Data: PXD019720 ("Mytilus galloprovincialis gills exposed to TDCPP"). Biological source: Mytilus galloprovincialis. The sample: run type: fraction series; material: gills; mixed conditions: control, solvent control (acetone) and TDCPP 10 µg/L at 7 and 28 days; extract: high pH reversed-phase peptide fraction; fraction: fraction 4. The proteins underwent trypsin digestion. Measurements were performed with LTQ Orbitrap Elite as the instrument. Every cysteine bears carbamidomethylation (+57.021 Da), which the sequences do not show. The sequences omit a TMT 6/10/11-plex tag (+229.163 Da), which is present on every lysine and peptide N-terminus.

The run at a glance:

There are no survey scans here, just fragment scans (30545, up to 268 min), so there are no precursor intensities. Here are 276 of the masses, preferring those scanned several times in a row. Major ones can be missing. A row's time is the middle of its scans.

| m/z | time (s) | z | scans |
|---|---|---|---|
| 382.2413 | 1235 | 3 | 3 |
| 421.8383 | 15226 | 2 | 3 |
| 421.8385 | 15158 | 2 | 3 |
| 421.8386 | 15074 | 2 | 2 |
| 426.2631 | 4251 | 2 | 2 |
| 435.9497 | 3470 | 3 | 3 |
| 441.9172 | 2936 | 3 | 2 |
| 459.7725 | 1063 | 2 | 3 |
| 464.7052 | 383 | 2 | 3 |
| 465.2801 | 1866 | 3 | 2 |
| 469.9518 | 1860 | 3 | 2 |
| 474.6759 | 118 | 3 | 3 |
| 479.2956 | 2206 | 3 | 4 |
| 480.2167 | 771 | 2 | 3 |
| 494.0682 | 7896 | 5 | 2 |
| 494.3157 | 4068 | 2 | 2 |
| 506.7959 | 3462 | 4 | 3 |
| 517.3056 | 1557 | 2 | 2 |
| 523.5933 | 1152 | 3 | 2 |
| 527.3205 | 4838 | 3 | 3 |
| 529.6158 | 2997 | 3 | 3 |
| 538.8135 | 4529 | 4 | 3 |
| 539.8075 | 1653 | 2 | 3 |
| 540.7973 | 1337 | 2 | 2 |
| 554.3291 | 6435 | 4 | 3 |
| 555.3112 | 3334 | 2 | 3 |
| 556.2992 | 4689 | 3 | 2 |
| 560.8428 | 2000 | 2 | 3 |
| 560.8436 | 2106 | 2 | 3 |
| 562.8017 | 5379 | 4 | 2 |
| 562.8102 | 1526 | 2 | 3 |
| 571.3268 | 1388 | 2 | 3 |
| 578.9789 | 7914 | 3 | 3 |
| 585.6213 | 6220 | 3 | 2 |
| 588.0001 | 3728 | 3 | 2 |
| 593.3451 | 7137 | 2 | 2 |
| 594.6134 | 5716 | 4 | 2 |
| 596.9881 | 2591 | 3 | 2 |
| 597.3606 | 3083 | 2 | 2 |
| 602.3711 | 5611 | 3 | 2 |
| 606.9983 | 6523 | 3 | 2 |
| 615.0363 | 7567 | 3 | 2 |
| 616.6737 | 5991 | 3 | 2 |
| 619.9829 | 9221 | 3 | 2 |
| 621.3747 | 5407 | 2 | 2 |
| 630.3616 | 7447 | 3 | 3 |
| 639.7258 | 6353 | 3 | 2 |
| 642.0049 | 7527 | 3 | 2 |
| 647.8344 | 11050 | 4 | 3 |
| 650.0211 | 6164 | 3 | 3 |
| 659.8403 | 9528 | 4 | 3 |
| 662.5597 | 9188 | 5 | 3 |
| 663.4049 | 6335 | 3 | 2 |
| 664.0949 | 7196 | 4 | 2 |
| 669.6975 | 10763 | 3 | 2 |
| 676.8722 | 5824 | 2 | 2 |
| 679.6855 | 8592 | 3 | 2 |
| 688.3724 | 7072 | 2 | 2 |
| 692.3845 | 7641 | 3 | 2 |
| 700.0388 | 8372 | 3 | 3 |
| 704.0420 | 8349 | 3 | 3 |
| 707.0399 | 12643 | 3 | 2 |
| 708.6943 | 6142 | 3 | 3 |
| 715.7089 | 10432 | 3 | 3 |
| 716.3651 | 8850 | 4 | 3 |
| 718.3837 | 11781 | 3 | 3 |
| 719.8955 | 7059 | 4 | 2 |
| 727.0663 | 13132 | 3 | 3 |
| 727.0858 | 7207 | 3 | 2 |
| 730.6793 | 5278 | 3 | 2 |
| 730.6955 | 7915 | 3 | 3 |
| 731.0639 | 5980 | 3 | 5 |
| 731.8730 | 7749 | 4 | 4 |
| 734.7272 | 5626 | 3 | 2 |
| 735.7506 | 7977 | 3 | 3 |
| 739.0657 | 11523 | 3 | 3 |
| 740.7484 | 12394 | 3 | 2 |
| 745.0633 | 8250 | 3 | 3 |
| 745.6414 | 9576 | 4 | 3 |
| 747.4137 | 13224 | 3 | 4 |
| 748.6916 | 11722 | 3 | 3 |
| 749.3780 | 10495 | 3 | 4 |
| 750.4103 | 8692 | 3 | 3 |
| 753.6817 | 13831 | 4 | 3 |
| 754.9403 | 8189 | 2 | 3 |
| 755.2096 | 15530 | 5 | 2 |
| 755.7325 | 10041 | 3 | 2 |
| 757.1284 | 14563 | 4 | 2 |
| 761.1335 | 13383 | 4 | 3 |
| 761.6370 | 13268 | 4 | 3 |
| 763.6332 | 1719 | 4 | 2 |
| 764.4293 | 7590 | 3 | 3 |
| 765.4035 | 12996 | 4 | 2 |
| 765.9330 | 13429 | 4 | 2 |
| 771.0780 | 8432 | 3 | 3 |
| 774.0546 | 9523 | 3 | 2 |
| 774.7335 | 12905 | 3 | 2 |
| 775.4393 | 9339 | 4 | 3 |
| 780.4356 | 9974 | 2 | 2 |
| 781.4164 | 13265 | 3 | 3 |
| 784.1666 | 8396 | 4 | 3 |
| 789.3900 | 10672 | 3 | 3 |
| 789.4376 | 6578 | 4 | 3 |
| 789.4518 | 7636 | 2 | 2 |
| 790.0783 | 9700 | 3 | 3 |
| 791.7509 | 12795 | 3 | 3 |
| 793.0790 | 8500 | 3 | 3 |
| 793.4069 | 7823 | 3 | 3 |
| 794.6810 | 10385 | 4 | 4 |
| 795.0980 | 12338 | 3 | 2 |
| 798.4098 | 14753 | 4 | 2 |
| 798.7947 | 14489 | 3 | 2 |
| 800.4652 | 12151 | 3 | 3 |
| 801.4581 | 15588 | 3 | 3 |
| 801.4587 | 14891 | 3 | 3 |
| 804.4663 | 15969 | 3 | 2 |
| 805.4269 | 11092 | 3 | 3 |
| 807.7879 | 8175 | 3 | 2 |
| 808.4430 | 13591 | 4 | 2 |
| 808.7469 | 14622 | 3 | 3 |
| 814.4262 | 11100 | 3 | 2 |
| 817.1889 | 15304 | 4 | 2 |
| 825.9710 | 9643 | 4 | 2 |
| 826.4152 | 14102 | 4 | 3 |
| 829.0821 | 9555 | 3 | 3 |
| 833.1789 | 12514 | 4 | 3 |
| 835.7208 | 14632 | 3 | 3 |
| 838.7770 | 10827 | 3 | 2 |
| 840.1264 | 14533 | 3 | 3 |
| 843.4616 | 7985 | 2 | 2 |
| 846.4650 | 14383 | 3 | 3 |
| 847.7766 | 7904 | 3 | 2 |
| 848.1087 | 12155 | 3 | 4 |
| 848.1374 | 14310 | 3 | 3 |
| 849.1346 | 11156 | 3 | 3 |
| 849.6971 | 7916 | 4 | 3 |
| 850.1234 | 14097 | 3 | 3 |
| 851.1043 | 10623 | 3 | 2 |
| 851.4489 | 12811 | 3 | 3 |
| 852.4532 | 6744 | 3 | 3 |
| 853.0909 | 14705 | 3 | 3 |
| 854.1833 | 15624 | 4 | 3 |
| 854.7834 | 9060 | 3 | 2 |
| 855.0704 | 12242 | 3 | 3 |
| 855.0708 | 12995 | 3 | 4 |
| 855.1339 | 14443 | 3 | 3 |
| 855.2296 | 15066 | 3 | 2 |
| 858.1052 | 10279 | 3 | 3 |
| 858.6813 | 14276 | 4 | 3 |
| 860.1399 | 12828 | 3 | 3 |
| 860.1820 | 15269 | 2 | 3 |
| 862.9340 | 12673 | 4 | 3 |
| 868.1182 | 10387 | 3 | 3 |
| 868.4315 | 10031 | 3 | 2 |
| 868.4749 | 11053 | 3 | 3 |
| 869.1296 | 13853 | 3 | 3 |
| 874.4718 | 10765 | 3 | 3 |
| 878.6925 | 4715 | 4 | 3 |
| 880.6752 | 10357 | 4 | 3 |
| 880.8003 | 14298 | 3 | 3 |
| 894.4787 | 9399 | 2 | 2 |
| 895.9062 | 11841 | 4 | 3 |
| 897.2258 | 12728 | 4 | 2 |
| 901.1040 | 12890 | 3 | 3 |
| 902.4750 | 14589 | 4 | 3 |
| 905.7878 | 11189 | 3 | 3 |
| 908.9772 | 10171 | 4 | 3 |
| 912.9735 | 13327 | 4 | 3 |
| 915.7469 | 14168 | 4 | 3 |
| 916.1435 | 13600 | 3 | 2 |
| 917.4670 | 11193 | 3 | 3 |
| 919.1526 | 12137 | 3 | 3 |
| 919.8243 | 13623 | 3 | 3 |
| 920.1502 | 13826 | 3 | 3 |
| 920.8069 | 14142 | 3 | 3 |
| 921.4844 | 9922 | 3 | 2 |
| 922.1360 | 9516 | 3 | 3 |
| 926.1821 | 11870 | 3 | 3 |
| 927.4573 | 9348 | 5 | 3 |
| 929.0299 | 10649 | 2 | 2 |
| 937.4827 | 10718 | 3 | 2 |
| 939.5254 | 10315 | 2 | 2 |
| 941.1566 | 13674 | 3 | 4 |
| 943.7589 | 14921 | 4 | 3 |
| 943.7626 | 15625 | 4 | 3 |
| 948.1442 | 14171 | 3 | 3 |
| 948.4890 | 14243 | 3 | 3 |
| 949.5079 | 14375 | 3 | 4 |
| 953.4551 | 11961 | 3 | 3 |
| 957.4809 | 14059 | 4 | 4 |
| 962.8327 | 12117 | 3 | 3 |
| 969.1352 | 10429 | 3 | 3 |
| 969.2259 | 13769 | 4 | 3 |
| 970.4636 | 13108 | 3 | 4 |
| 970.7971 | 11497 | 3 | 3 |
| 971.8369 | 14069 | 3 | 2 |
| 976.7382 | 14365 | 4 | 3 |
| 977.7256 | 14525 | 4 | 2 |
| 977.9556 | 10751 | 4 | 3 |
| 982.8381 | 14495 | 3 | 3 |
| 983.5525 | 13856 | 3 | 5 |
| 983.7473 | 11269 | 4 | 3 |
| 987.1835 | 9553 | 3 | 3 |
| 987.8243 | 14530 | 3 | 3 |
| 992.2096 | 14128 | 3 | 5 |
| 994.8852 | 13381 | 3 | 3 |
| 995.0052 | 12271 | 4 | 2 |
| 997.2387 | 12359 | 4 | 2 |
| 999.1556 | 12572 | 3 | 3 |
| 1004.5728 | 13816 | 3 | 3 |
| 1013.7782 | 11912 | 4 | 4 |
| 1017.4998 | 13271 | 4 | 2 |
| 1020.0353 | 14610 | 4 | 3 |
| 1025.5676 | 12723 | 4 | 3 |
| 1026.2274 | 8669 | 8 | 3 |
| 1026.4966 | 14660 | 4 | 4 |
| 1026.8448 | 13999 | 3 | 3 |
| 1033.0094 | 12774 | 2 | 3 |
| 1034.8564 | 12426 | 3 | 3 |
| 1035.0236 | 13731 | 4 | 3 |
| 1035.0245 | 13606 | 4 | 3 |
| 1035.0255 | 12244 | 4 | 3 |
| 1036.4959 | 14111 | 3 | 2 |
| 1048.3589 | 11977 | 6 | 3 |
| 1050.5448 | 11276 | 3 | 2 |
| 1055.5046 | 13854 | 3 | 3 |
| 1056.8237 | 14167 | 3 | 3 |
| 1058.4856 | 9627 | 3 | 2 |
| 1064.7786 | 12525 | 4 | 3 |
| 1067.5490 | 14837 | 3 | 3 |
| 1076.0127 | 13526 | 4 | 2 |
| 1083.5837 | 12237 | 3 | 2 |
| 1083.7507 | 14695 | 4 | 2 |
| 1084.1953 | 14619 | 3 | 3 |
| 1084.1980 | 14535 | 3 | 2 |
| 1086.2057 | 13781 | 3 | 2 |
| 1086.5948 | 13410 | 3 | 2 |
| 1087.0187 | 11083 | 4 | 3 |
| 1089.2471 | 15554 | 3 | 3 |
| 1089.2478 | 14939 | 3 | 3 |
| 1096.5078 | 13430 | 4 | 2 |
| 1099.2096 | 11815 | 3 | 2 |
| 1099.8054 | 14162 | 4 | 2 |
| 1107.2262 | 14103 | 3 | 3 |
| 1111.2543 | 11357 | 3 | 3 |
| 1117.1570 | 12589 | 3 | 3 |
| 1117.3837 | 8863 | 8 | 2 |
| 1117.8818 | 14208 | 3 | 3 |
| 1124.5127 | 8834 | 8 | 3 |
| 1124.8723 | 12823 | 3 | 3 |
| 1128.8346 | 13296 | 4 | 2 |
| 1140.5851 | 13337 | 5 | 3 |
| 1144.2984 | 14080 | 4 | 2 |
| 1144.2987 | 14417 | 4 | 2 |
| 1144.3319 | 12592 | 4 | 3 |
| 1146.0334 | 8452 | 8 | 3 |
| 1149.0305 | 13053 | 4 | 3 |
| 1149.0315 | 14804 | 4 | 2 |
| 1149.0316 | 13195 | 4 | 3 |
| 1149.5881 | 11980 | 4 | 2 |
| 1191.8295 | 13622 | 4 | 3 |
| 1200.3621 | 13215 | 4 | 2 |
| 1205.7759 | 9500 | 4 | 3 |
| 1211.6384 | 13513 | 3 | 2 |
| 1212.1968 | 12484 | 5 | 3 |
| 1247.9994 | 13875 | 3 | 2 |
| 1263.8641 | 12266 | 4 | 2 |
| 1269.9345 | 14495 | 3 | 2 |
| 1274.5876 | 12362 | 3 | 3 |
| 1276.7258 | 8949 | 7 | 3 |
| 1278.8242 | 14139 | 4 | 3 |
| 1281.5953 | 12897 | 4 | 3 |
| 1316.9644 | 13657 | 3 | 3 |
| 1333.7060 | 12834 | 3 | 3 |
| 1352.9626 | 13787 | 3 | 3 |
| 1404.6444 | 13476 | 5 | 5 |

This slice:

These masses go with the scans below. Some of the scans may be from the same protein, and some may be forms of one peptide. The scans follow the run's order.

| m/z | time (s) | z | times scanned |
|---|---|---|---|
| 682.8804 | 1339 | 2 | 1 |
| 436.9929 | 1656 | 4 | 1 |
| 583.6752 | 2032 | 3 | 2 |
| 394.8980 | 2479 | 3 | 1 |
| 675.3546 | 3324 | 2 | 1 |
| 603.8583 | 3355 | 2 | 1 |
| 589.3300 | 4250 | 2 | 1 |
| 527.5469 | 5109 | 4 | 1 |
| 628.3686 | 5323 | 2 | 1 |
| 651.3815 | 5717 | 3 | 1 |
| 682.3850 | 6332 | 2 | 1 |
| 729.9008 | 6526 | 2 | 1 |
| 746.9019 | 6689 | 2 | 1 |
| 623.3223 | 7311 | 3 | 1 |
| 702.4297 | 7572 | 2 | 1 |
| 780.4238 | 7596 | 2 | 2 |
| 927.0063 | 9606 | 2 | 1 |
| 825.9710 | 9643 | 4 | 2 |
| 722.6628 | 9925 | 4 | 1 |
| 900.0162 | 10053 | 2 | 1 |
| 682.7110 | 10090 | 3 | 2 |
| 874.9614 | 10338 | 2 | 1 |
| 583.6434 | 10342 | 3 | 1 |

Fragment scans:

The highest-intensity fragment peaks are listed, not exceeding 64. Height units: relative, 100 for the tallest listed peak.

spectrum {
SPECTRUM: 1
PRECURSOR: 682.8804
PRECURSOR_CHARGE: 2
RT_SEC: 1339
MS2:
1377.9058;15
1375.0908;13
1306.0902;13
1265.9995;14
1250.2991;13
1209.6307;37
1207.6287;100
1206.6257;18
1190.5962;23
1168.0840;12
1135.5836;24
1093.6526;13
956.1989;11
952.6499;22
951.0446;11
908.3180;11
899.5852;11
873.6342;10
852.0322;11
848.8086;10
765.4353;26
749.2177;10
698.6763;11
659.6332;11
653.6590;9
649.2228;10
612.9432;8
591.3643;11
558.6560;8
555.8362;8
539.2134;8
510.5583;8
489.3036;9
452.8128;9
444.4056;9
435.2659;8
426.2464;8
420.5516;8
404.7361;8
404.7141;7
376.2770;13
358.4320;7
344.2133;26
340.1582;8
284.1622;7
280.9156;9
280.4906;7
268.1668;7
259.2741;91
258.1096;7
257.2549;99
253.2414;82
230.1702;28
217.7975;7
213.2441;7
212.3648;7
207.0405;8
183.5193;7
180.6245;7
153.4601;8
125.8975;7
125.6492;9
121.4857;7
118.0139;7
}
Matched peaks: {"230.1702": "cleaved tag", "344.2133": "b1", "376.2770": "y1", "591.3643": "y3", "765.4353": "y5"}
Likeliest peptide: NQQSSNTK, fairly high

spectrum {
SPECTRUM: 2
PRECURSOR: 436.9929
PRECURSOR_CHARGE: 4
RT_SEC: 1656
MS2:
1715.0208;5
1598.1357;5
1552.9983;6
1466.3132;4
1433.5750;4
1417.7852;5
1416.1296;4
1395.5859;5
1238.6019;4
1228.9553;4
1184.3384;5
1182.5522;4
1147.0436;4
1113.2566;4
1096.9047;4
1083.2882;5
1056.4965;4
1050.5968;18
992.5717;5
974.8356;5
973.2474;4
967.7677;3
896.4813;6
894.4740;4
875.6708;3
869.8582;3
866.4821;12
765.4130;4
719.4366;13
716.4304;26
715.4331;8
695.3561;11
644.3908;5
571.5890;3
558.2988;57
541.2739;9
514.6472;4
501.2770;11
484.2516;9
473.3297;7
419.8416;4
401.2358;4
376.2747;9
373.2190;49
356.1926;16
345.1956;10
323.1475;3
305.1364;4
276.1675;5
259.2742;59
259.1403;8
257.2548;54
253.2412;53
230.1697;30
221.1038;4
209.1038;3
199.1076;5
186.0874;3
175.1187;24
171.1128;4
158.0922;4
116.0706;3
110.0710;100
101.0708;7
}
Matched peaks: {"101.0708": "imm Q", "110.0710": "imm H", "158.0922": "y1-NH3", "171.1128": "internal PT-CO", "175.1187": "y1", "186.0874": "internal GQ", "199.1076": "internal PT", "230.1697": "cleaved tag", "259.1403": "y2-NH3", "276.1675": "y2", "323.1475": "internal GQH", "345.1956": "b1", "356.1926": "y3-NH3", "373.2190": "y3", "484.2516": "y4-NH3", "501.2770": "y4", "541.2739": "y5-NH3", "558.2988": "y5", "695.3561": "y6", "1050.5968": "b5"}
Likeliest peptide: DYKGQHGQPTR, high

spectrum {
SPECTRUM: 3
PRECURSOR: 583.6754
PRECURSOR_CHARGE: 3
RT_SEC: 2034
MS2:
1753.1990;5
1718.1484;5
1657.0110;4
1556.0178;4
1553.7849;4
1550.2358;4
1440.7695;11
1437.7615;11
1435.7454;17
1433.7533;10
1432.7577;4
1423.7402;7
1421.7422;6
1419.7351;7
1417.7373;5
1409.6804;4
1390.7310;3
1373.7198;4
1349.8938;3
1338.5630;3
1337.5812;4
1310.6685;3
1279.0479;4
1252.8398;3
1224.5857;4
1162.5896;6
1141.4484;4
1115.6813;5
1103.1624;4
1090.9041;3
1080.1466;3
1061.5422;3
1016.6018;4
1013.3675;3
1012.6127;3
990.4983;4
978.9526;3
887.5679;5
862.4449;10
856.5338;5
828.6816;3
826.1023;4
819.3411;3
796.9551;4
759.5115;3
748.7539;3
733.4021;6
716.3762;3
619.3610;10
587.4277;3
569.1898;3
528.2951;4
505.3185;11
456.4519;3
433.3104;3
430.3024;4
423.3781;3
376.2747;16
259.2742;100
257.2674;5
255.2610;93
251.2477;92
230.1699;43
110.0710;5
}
Matched peaks: {"230.1699": "cleaved tag", "376.2747": "y1", "505.3185": "y2", "587.4277": "b1", "619.3610": "y3", "716.3762": "y4-NH3", "733.4021": "y4", "759.5115": "b3", "862.4449": "y5", "887.5679": "b4", "990.4983": "y6", "1016.6018": "b5", "1061.5422": "y7", "1162.5896": "y8"}
Likeliest peptide: KTAQENNEK, fairly high

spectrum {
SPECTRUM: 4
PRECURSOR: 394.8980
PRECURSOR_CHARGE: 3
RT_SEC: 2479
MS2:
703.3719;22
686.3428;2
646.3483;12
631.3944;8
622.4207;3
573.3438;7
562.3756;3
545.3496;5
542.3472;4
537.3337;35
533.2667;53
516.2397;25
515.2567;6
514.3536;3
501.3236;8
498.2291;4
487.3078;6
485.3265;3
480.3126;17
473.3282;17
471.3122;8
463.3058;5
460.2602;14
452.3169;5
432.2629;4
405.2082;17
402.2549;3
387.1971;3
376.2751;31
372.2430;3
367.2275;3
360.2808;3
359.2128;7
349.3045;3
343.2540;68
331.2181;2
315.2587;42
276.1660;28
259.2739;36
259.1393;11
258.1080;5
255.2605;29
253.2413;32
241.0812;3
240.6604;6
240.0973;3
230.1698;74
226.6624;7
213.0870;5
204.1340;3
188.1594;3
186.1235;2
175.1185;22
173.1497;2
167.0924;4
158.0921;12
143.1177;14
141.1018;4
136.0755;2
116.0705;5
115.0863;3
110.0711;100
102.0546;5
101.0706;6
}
Matched peaks: {"101.0706": "imm Q", "102.0546": "imm E", "110.0711": "imm H", "158.0921": "y1-NH3", "175.1185": "y1", "230.1698": "cleaved tag", "240.0973": "internal QE-H2O", "240.6604": "b2²⁺", "258.1080": "internal QE", "259.1393": "y2-NH3", "276.1660": "y2", "315.2587": "a1", "343.2540": "b1", "387.1971": "y3-H2O", "405.2082": "y3", "452.3169": "a2", "480.3126": "b2", "515.2567": "y4-H2O", "516.2397": "y4-NH3", "533.2667": "y4", "537.3337": "b3", "646.3483": "y5", "686.3428": "y6-NH3", "703.3719": "y6"}
Likeliest peptide: IHGIQETR, high

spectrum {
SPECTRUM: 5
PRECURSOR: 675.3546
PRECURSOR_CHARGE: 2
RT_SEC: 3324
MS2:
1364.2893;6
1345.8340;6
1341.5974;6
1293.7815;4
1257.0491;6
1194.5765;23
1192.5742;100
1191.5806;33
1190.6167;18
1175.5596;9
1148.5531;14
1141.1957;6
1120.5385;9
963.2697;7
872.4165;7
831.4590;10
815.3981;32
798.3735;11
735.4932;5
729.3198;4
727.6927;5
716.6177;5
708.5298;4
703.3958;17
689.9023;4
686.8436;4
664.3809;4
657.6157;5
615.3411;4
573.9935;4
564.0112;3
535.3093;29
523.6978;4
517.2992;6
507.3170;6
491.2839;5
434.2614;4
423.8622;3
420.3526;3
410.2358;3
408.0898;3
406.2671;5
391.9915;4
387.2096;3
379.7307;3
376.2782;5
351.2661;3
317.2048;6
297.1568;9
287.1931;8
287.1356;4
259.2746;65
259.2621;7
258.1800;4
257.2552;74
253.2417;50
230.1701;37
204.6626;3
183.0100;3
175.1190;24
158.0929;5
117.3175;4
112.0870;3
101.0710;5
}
Matched peaks: {"101.0710": "imm Q", "112.0870": "imm R-NH3", "158.0929": "y1-NH3", "175.1190": "y1", "230.1701": "cleaved tag", "287.1356": "y2-NH3", "287.1931": "b1", "297.1568": "internal PAQ", "406.2671": "a2", "434.2614": "b2", "507.3170": "a3", "517.2992": "b3-H2O", "535.3093": "b3", "703.3958": "b5", "798.3735": "y7-NH3", "815.3981": "y7", "831.4590": "b6"}
Likeliest peptide: GFTPAQSQER, medium

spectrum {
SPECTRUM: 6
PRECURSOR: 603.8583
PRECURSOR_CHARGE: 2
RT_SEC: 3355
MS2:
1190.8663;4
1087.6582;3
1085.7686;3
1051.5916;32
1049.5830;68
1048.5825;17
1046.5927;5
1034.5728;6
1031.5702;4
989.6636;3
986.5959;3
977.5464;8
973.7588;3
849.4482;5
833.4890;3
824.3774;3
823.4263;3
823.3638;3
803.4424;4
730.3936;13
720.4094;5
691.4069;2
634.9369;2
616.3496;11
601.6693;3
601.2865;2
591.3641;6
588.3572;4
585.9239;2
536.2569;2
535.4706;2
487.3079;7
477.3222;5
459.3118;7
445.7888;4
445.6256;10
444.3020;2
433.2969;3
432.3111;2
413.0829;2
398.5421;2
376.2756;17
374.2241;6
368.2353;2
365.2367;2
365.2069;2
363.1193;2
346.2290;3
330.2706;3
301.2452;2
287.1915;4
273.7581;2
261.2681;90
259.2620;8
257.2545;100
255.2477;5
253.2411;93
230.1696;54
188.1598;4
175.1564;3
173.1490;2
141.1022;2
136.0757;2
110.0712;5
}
Matched peaks: {"230.1696": "cleaved tag", "287.1915": "b1", "346.2290": "a2", "374.2241": "b2", "376.2756": "y1", "459.3118": "a3", "477.3222": "y2", "487.3079": "b3", "588.3572": "a4", "591.3641": "y3", "616.3496": "b4", "720.4094": "y4", "730.3936": "b5", "833.4890": "y5"}
Likeliest peptide: GSLENTK, fairly high

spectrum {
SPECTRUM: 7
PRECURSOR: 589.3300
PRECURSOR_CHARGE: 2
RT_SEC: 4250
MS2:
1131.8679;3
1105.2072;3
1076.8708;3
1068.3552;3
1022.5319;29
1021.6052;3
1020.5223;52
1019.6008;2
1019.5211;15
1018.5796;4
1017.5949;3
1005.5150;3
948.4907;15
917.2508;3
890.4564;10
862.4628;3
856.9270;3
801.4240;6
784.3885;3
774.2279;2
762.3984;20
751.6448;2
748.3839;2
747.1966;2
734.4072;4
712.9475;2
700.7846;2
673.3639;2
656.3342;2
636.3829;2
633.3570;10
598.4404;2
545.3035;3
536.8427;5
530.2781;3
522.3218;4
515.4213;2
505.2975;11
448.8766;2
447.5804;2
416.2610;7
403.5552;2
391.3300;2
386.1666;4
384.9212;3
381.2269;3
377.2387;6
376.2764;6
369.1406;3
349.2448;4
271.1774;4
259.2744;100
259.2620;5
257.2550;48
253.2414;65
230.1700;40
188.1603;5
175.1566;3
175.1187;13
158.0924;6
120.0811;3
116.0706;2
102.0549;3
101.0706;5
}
Matched peaks: {"101.0706": "imm Q", "102.0549": "imm E", "120.0811": "imm F", "158.0924": "y1-NH3", "175.1187": "y1", "230.1700": "cleaved tag", "271.1774": "y2-NH3", "349.2448": "a1", "377.2387": "b1", "416.2610": "y3", "505.2975": "b2", "545.3035": "y4", "633.3570": "b3", "656.3342": "y5-NH3", "673.3639": "y5", "734.4072": "a4", "762.3984": "b4", "784.3885": "y6-NH3", "801.4240": "y6", "862.4628": "a5", "890.4564": "b5"}
Likeliest peptide: FQQEQLR, high

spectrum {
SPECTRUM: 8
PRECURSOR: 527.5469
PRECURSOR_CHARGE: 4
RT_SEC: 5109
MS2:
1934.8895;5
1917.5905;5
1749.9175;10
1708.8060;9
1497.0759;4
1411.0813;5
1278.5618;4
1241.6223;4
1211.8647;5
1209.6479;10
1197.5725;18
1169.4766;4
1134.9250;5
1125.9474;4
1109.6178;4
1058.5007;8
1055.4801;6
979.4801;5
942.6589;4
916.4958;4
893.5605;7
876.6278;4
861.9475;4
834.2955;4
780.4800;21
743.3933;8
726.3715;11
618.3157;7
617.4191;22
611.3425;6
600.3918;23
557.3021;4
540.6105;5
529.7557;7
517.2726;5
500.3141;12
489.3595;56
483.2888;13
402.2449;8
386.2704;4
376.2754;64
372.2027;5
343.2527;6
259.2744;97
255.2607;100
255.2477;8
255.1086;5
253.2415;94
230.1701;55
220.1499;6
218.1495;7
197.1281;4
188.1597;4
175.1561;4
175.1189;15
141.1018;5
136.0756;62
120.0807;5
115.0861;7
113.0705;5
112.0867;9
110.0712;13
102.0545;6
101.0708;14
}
Matched peaks: {"101.0708": "imm Q", "102.0545": "imm E", "112.0867": "imm R-NH3", "136.0756": "imm Y", "230.1701": "cleaved tag", "372.2027": "b4²⁺", "376.2754": "y1", "386.2704": "b1", "483.2888": "b2-NH3", "489.3595": "y2", "500.3141": "b2", "529.7557": "b7²⁺", "600.3918": "y3-NH3", "611.3425": "b3-NH3", "617.4191": "y3", "726.3715": "b4-NH3", "743.3933": "b4", "780.4800": "y4", "893.5605": "y5", "1058.5007": "b7", "1197.5725": "b8-NH3"}
Likeliest peptide: RNQDEADRLYQLK, high

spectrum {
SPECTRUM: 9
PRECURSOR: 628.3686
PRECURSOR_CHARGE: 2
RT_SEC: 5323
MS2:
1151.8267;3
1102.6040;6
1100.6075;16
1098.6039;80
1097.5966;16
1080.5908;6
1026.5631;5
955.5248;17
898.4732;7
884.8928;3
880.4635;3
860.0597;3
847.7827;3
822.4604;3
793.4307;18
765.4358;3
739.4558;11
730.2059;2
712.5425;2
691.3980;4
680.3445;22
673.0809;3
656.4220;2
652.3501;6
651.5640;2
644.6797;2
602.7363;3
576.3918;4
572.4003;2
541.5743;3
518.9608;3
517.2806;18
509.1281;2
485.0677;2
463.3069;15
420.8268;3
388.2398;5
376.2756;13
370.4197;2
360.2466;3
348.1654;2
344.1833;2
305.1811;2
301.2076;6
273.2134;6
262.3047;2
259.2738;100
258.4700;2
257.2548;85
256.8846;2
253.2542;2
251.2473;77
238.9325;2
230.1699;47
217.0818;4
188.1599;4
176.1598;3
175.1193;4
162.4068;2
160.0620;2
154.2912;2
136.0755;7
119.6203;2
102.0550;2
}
Matched peaks: {"102.0550": "imm E", "136.0755": "imm Y", "230.1699": "cleaved tag", "273.2134": "a1", "301.2076": "b1", "360.2466": "a2", "376.2756": "y1", "388.2398": "b2", "463.3069": "y2", "517.2806": "b3", "576.3918": "y3", "652.3501": "a4", "680.3445": "b4", "739.4558": "y4", "765.4358": "a5", "793.4307": "b5", "880.4635": "b6", "955.5248": "y6"}
Likeliest peptide: ASEYLSK, medium

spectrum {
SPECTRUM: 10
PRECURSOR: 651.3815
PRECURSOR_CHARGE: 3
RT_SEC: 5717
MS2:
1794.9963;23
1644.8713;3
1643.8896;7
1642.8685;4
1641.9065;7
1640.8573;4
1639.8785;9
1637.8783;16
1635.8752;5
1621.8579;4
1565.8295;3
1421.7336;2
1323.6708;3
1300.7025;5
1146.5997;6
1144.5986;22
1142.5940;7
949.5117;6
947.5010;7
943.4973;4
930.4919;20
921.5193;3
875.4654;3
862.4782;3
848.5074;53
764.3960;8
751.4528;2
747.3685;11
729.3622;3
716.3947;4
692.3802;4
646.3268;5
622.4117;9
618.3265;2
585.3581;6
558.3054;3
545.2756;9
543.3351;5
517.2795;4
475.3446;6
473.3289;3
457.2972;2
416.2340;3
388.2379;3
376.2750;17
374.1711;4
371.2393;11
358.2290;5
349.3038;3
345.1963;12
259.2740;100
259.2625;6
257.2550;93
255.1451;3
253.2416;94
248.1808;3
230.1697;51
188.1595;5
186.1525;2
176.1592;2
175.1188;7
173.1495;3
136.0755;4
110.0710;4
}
Matched peaks: {"230.1697": "cleaved tag", "345.1963": "b1", "376.2750": "y1", "388.2379": "a2", "416.2340": "b2", "475.3446": "y2", "517.2795": "a3", "545.2756": "b3", "618.3265": "a4", "622.4117": "y3", "646.3268": "b4", "729.3622": "b5-H2O", "747.3685": "b5", "751.4528": "y4", "848.5074": "y5"}
Likeliest peptide: DAETTKPEFVK, high

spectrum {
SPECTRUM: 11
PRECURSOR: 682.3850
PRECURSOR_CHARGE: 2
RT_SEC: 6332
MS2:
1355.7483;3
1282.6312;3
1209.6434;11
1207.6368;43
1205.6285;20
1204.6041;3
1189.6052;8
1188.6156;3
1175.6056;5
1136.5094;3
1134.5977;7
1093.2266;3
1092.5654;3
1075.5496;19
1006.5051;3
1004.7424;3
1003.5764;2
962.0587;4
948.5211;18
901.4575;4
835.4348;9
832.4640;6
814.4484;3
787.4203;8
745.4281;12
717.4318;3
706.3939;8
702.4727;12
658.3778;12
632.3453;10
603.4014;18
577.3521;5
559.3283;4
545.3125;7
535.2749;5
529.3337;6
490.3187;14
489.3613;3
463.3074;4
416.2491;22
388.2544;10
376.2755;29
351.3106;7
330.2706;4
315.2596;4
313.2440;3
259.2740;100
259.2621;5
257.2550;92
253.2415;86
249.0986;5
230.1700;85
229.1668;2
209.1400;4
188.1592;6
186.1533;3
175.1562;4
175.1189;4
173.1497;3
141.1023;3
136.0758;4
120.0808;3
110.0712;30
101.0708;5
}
Matched peaks: {"230.1700": "cleaved tag", "376.2755": "y1", "388.2544": "a1", "416.2491": "b1", "463.3074": "y2", "529.3337": "b2", "577.3521": "y3", "658.3778": "b3", "706.3939": "y4", "787.4203": "b4", "835.4348": "y5", "901.4575": "b5", "948.5211": "y6"}
Likeliest peptide: WLEENSK, high

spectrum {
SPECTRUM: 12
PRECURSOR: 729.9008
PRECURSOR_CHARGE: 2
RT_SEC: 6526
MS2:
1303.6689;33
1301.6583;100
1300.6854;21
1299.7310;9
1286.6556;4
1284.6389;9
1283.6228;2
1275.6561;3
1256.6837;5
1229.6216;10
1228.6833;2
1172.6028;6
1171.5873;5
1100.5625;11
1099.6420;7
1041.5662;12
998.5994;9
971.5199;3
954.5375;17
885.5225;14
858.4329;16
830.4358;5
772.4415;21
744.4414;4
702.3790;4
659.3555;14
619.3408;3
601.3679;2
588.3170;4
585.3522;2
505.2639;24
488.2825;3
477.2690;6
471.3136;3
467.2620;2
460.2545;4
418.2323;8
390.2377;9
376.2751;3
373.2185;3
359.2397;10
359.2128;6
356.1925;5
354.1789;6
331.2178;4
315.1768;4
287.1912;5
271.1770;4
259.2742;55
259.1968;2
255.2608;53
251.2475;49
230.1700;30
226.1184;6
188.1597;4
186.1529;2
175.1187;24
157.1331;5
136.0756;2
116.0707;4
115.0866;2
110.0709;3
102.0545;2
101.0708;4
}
Matched peaks: {"101.0708": "imm Q", "102.0545": "imm E", "175.1187": "y1", "230.1700": "cleaved tag", "259.1968": "a1", "271.1770": "y2-NH3", "287.1912": "b1", "354.1789": "internal PQQ", "359.2397": "y3", "390.2377": "a2", "418.2323": "b2", "467.2620": "internal PQQL", "477.2690": "a3", "488.2825": "y4", "505.2639": "b3", "601.3679": "y5", "830.4358": "a6", "858.4329": "b6", "954.5375": "y8", "971.5199": "b7", "1041.5662": "y9", "1100.5625": "b8", "1171.5873": "b9", "1172.6028": "y10"}
Likeliest peptide: GMSPQQLEAIR, high

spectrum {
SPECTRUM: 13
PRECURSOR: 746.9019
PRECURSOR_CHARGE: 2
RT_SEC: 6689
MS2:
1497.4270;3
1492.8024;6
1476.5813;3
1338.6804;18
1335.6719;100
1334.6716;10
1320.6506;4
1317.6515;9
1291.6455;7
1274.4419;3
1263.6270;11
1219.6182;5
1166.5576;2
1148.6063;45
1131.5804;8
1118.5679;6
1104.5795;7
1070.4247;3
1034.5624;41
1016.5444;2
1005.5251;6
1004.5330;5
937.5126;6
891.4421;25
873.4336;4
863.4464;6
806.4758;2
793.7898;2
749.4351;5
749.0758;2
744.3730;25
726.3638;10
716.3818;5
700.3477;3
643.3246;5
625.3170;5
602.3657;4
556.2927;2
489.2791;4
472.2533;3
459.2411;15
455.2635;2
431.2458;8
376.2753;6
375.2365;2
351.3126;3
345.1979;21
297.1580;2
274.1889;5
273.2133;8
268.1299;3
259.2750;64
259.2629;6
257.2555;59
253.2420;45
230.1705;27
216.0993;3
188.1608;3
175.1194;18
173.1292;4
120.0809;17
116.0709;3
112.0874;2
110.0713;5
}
Matched peaks: {"112.0874": "imm R-NH3", "120.0809": "imm F", "175.1194": "y1", "230.1705": "cleaved tag", "274.1889": "y2", "345.1979": "b1", "375.2365": "y3", "431.2458": "a2", "459.2411": "b2", "472.2533": "y4-NH3", "489.2791": "y4", "556.2927": "b3", "602.3657": "y5", "625.3170": "b4-H2O", "643.3246": "b4", "716.3818": "a5", "726.3638": "b5-H2O", "744.3730": "b5", "749.4351": "y6", "863.4464": "a6", "873.4336": "b6-H2O", "891.4421": "b6", "937.5126": "y8", "1004.5330": "b7", "1016.5444": "y9-H2O", "1034.5624": "y9", "1118.5679": "b8", "1131.5804": "y10-NH3", "1148.6063": "y10", "1219.6182": "b9", "1492.8024": "precursor"}
Likeliest peptide: DNPSTFINTVR, high

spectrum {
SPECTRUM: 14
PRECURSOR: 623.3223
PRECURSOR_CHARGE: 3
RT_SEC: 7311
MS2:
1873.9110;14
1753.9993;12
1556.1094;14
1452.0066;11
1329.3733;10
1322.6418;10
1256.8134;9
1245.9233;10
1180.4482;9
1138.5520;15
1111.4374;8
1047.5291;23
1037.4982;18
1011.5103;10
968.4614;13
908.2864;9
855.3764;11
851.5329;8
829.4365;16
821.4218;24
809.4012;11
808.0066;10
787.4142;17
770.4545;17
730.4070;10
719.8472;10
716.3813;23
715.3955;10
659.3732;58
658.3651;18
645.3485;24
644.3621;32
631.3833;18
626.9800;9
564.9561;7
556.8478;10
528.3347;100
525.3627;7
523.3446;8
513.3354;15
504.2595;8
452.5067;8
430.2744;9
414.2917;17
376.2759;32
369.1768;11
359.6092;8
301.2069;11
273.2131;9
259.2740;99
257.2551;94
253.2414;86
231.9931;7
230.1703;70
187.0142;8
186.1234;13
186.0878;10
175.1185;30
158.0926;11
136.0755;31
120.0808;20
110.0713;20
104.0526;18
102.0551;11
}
Matched peaks: {"104.0526": "imm M", "136.0755": "imm Y", "158.0926": "y1-NH3", "175.1185": "y1", "230.1703": "cleaved tag", "273.2131": "a1", "301.2069": "b1", "414.2917": "b2", "430.2744": "y4", "528.3347": "b3", "658.3651": "y6", "659.3732": "b4", "730.4070": "b5", "821.4218": "y7", "1037.4982": "y9", "1047.5291": "b8", "1138.5520": "y10"}
Likeliest peptide: AINMATTDYNNALAR, high

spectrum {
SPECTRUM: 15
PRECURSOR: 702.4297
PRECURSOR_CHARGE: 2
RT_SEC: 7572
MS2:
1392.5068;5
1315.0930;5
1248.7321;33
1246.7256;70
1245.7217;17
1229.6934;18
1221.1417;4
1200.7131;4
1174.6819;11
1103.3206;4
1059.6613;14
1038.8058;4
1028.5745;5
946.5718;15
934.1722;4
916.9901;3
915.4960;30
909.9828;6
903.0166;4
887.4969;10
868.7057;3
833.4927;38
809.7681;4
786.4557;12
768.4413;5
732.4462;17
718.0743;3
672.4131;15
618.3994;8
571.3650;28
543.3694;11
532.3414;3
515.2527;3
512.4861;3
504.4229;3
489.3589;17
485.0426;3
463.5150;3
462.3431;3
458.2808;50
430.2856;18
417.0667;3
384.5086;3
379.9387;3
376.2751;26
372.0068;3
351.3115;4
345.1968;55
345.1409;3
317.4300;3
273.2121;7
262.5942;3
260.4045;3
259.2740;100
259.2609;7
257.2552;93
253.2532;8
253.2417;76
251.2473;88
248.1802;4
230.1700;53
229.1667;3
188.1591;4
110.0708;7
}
Matched peaks: {"230.1700": "cleaved tag", "345.1409": "internal TNE", "345.1968": "b1", "376.2751": "y1", "430.2856": "a2", "458.2808": "b2", "489.3589": "y2", "543.3694": "a3", "571.3650": "b3", "618.3994": "y3", "672.4131": "b4", "732.4462": "y4", "768.4413": "b5-H2O", "786.4557": "b5", "833.4927": "y5", "887.4969": "a6", "915.4960": "b6", "946.5718": "y6", "1028.5745": "b7", "1059.6613": "y7"}
Likeliest peptide: DILTNEIK, low; IDLTNEIK, very low
Two adjacent residues could be the other way round.

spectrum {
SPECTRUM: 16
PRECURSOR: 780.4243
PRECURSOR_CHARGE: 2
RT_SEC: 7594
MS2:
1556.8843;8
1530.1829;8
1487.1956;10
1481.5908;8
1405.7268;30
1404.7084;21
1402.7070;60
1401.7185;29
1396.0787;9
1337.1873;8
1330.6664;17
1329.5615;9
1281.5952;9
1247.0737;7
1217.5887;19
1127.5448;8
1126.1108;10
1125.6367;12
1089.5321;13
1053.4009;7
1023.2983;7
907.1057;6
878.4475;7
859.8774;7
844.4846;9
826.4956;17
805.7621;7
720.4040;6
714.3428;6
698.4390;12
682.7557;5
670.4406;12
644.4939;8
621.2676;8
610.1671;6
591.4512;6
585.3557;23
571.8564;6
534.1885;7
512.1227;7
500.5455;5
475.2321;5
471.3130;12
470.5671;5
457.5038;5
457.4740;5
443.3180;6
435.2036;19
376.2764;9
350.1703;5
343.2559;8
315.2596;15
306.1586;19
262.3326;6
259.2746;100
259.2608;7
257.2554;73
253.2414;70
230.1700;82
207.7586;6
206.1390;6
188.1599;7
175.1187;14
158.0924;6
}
Matched peaks: {"158.0924": "y1-NH3", "175.1187": "y1", "230.1700": "cleaved tag", "306.1586": "y2", "315.2596": "a1", "343.2559": "b1", "435.2036": "y3", "443.3180": "a2", "471.3130": "b2", "585.3557": "b3", "621.2676": "y5", "670.4406": "a4", "698.4390": "b4", "826.4956": "b5", "1089.5321": "y9", "1125.6367": "b8", "1217.5887": "y10"}
Likeliest peptide: IQNIQIADEMR, high

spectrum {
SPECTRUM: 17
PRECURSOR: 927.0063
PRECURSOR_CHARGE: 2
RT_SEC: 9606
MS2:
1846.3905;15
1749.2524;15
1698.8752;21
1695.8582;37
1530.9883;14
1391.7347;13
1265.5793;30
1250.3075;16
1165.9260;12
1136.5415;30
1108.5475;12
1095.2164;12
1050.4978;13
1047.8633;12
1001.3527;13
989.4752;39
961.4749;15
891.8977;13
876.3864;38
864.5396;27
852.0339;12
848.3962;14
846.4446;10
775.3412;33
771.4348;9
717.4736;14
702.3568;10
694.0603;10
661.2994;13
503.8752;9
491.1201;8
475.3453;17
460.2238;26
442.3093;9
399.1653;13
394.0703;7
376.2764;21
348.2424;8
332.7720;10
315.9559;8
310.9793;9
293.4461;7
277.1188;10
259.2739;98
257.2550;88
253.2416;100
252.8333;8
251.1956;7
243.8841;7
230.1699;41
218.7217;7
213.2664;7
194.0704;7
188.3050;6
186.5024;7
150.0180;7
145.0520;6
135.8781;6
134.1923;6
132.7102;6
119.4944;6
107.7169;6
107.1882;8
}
Matched peaks: {"230.1699": "cleaved tag", "376.2764": "y1", "460.2238": "b2", "475.3453": "y2", "661.2994": "b4", "717.4736": "y4", "775.3412": "b5", "848.3962": "a6", "864.5396": "y5", "876.3864": "b6", "961.4749": "a7", "989.4752": "b7", "1108.5475": "a8", "1136.5415": "b8", "1265.5793": "b9"}
Likeliest peptide: DDSNNTLFEIVK, high

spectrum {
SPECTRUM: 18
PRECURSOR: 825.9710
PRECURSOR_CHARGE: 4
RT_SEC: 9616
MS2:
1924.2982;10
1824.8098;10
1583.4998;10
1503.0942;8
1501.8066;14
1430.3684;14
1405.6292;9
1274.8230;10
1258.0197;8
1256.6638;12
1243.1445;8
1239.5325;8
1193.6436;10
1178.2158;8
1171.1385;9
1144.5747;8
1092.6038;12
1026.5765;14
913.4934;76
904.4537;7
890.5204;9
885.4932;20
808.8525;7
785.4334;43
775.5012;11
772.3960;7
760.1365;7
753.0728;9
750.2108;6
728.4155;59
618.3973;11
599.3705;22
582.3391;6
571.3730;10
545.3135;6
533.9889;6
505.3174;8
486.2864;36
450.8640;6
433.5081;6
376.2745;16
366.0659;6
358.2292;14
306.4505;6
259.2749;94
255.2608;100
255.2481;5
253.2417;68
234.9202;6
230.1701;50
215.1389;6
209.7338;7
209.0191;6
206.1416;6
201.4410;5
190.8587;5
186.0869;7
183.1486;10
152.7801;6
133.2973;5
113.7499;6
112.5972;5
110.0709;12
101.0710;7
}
Matched peaks: {"101.0710": "imm Q", "230.1701": "cleaved tag", "358.2292": "b1", "376.2745": "y1", "486.2864": "b2", "505.3174": "y2", "571.3730": "a3", "582.3391": "b3-NH3", "599.3705": "b3", "618.3973": "y3", "728.4155": "b4", "785.4334": "b5", "885.4932": "a6", "913.4934": "b6", "1026.5765": "b7", "1256.6638": "b9"}
Likeliest peptide: QQLEGQLTENTLVKEELDRLEK, high

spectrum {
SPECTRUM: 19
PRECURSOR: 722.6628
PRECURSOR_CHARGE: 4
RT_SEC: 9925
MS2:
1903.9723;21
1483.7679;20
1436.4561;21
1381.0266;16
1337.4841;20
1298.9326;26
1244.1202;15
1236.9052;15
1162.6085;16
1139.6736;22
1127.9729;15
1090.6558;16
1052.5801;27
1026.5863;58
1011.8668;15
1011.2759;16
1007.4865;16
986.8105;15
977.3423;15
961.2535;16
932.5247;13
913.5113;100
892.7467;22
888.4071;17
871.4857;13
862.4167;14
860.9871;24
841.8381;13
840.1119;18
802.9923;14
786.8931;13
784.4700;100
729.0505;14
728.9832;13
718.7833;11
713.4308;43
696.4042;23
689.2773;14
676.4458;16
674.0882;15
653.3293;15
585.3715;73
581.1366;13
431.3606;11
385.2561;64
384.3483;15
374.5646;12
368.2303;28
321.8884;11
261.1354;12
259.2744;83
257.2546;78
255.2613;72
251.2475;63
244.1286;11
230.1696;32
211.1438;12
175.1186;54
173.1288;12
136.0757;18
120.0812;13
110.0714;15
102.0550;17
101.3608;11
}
Matched peaks: {"102.0550": "imm E", "136.0757": "imm Y", "175.1186": "y1", "230.1696": "cleaved tag", "368.2303": "y3-NH3", "385.2561": "y3", "585.3715": "y5", "696.4042": "y6-NH3", "713.4308": "y6", "784.4700": "y7", "913.5113": "y8", "1026.5863": "y9", "1052.5801": "b13²⁺", "1139.6736": "y10"}
Likeliest peptide: LNEVKREEYELLEAQSIPLR, fairly high

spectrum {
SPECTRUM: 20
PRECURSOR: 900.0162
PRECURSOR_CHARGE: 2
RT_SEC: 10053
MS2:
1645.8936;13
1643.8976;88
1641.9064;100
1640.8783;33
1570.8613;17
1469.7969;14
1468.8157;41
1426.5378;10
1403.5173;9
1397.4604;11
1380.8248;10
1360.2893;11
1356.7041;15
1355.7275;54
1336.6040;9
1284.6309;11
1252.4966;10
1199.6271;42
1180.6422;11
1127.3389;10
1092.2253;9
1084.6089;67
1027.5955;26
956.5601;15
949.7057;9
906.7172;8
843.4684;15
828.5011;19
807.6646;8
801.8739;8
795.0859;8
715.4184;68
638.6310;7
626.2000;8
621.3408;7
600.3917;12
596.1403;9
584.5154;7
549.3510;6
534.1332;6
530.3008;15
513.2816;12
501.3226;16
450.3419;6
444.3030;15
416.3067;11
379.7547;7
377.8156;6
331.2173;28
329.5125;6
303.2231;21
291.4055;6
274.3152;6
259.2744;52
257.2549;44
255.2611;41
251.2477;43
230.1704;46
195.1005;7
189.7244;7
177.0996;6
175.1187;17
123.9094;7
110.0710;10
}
Matched peaks: {"175.1187": "y1", "230.1704": "cleaved tag", "303.2231": "a1", "331.2173": "b1", "416.3067": "a2", "444.3030": "b2", "501.3226": "b3", "513.2816": "y4-NH3", "530.3008": "y4", "600.3917": "b4", "715.4184": "b5", "828.5011": "b6", "843.4684": "y7", "956.5601": "b7", "1027.5955": "b8", "1084.6089": "y9", "1199.6271": "y10", "1355.7275": "y12", "1468.8157": "y13"}
Likeliest peptide: TIGVDLQAIEQQVR, high

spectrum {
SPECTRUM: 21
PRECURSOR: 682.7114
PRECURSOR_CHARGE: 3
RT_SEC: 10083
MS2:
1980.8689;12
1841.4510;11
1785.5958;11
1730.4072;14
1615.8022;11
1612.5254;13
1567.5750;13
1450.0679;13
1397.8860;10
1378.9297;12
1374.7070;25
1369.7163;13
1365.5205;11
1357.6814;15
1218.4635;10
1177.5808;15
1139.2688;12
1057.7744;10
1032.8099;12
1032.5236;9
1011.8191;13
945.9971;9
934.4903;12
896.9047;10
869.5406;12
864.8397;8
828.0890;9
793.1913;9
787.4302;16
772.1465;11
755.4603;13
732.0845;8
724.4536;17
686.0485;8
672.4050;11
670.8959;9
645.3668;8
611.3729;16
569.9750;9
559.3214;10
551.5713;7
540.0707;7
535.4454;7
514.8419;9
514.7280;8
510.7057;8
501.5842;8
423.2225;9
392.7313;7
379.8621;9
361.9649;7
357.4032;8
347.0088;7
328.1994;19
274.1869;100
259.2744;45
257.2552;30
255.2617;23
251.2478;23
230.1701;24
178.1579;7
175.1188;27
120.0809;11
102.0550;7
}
Matched peaks: {"102.0550": "imm E", "120.0809": "imm F", "175.1188": "y1", "230.1701": "cleaved tag", "274.1869": "y2", "559.3214": "y5", "611.3729": "b3-NH3", "672.4050": "y6", "724.4536": "b4-NH3", "787.4302": "y7", "869.5406": "b5", "934.4903": "y8", "1177.5808": "y10", "1357.6814": "b9-NH3", "1374.7070": "b9"}
Likeliest peptide: LRELQNEFDIIGDVR, fairly high

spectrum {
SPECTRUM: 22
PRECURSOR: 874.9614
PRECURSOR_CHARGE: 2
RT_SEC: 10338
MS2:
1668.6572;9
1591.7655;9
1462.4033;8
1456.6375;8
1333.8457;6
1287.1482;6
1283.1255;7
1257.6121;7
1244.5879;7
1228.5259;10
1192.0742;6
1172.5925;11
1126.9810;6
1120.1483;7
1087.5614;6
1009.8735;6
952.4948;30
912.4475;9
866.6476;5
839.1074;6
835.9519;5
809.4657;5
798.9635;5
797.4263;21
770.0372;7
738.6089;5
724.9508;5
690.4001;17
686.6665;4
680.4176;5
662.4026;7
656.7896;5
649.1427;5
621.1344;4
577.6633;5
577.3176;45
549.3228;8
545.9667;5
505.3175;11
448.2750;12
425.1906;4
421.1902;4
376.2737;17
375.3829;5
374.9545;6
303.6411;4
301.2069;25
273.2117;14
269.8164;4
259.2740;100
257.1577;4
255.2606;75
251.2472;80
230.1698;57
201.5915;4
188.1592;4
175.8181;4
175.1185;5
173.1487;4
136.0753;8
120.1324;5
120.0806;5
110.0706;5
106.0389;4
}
Matched peaks: {"120.0806": "imm F", "136.0753": "imm Y", "230.1698": "cleaved tag", "273.2117": "a1", "301.2069": "b1", "376.2737": "y1", "448.2750": "b2", "505.3175": "y2", "549.3228": "a3", "577.3176": "b3", "662.4026": "a4", "690.4001": "b4", "797.4263": "y4", "912.4475": "y5", "952.4948": "b6", "1172.5925": "y7", "1244.5879": "b8"}
Likeliest peptide: AFELFDYEEK, high

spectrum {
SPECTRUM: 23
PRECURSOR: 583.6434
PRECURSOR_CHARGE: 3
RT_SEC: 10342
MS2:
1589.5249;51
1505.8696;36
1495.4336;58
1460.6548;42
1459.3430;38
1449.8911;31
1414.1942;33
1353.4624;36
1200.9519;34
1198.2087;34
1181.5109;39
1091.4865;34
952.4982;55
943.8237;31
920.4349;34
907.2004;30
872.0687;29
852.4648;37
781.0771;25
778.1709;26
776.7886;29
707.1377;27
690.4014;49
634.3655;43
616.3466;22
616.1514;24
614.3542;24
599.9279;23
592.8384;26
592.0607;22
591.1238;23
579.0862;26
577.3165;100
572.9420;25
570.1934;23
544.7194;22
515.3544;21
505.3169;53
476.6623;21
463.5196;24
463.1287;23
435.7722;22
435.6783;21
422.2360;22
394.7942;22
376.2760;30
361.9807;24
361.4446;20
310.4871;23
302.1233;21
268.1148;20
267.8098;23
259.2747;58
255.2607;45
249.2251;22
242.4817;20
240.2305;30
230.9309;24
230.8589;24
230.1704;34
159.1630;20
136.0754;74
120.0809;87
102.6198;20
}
The same neutral mass as scan 22, at another charge and at about the same time. The peaks in common include scan 22's b3, b4, b6, y1 and y2.
Matched peaks: {"120.0809": "imm F", "136.0754": "imm Y", "230.1704": "cleaved tag", "376.2760": "y1", "505.3169": "y2", "577.3165": "b3", "616.3466": "y3-H2O", "634.3655": "y3", "690.4014": "b4", "952.4982": "b6"}
Likeliest peptide: AFELFDYEEK, high

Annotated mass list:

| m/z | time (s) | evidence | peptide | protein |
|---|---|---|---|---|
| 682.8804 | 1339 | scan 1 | NQQSSNTK | CD109 antigen (A0A8B6GYA0) |
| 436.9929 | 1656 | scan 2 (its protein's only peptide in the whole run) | DYKGQHGQPTR | Uncharacterized protein (A0A8B6H2V7) (rests on one peptide) |
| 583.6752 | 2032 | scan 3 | KTAQENNEK | Dynactin 2 (A0A8B6GFK9) |
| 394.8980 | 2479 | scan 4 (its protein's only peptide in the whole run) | IHGIQETR | Uncharacterized protein (A0A8B6HQR8) (rests on one peptide) |
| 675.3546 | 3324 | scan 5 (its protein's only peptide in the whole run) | GFTPAQSQER (uncertain) | tRNA(His) guanylyltransferase (A0A8B6D0G4), if the peptide is right (rests on one peptide) |
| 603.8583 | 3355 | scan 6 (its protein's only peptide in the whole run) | GSLENTK | B box-type domain-containing protein (A0A8B6FTZ3) (rests on one peptide) |
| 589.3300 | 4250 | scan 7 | FQQEQLR | RIB43A-like with coiled-coils protein 2 (A0A8B6FBZ7) |
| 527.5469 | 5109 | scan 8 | RNQDEADRLYQLK | RIB43A-like with coiled-coils protein 2 (A0A8B6FBZ7) |
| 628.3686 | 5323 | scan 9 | ASEYLSK (uncertain) | CD109 antigen (A0A8B6GYA0), if the peptide is right |
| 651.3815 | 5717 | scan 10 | DAETTKPEFVK | Adenylate kinase (A0A8B6CT20) |
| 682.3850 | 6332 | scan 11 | WLEENSK | 3-hydroxyanthranilate 3,4-dioxygenase (A0A8B6H4A0) |
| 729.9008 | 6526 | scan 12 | GMSPQQLEAIR | RIB43A-like with coiled-coils protein 2 (A0A8B6FBZ7) |
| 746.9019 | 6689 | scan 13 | DNPSTFINTVR | CD109 antigen (A0A8B6GYA0) |
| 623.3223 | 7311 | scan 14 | AINMATTDYNNALAR | RIB43A-like with coiled-coils protein 2 (A0A8B6FBZ7) |
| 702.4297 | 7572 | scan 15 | DILTNEIK (uncertain) | - |
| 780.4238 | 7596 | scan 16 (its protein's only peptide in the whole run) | IQNIQIADEMR | Limbic system-associated membrane protein (A0A8B6F200) (rests on one peptide) |
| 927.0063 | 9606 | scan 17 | DDSNNTLFEIVK | Adenylate kinase (A0A8B6CT20) |
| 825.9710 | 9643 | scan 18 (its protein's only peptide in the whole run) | QQLEGQLTENTLVKEELDRLEK | Prefoldin 6 subunit (A0A3R5Q1M5) (rests on one peptide) |
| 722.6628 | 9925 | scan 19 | LNEVKREEYELLEAQSIPLR | Adenylate kinase (A0A8B6CT20) |
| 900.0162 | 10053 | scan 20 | TIGVDLQAIEQQVR | RIB43A-like with coiled-coils protein 2 (A0A8B6FBZ7) |
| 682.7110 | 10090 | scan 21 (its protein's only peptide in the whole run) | LRELQNEFDIIGDVR | Alanine--glyoxylate aminotransferase 2, mitochondrial (A0A8B6E375) (rests on one peptide) |
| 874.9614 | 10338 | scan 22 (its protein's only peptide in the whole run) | AFELFDYEEK | Centrin-1 (A0A8B6H194) (rests on one peptide) |
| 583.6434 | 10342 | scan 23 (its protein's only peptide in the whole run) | AFELFDYEEK | Centrin-1 (A0A8B6H194) (rests on one peptide) |

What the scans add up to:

- Scans 1 and 13: 2 peptides of CD109 antigen (MGAL_10B009140, A0A8B6GYA0). These scans cover residues 1239-1249 and 1280-1287 of its 1589 residues. Scan 9 may belong here too.
- Scans 7, 8, 12, 14 and 20: 5 peptides of RIB43A-like with coiled-coils protein 2 (MGAL_10B031858, A0A8B6FBZ7). These scans cover residues 37-50, 155-161, 176-188, 209-223 and 276-286 of its 379 residues.
- Scans 10, 17 and 19: 3 peptides of Adenylate kinase (MGAL_10B025828, A0A8B6CT20). These scans cover residues 74-84, 269-280 and 651-670 of its 712 residues.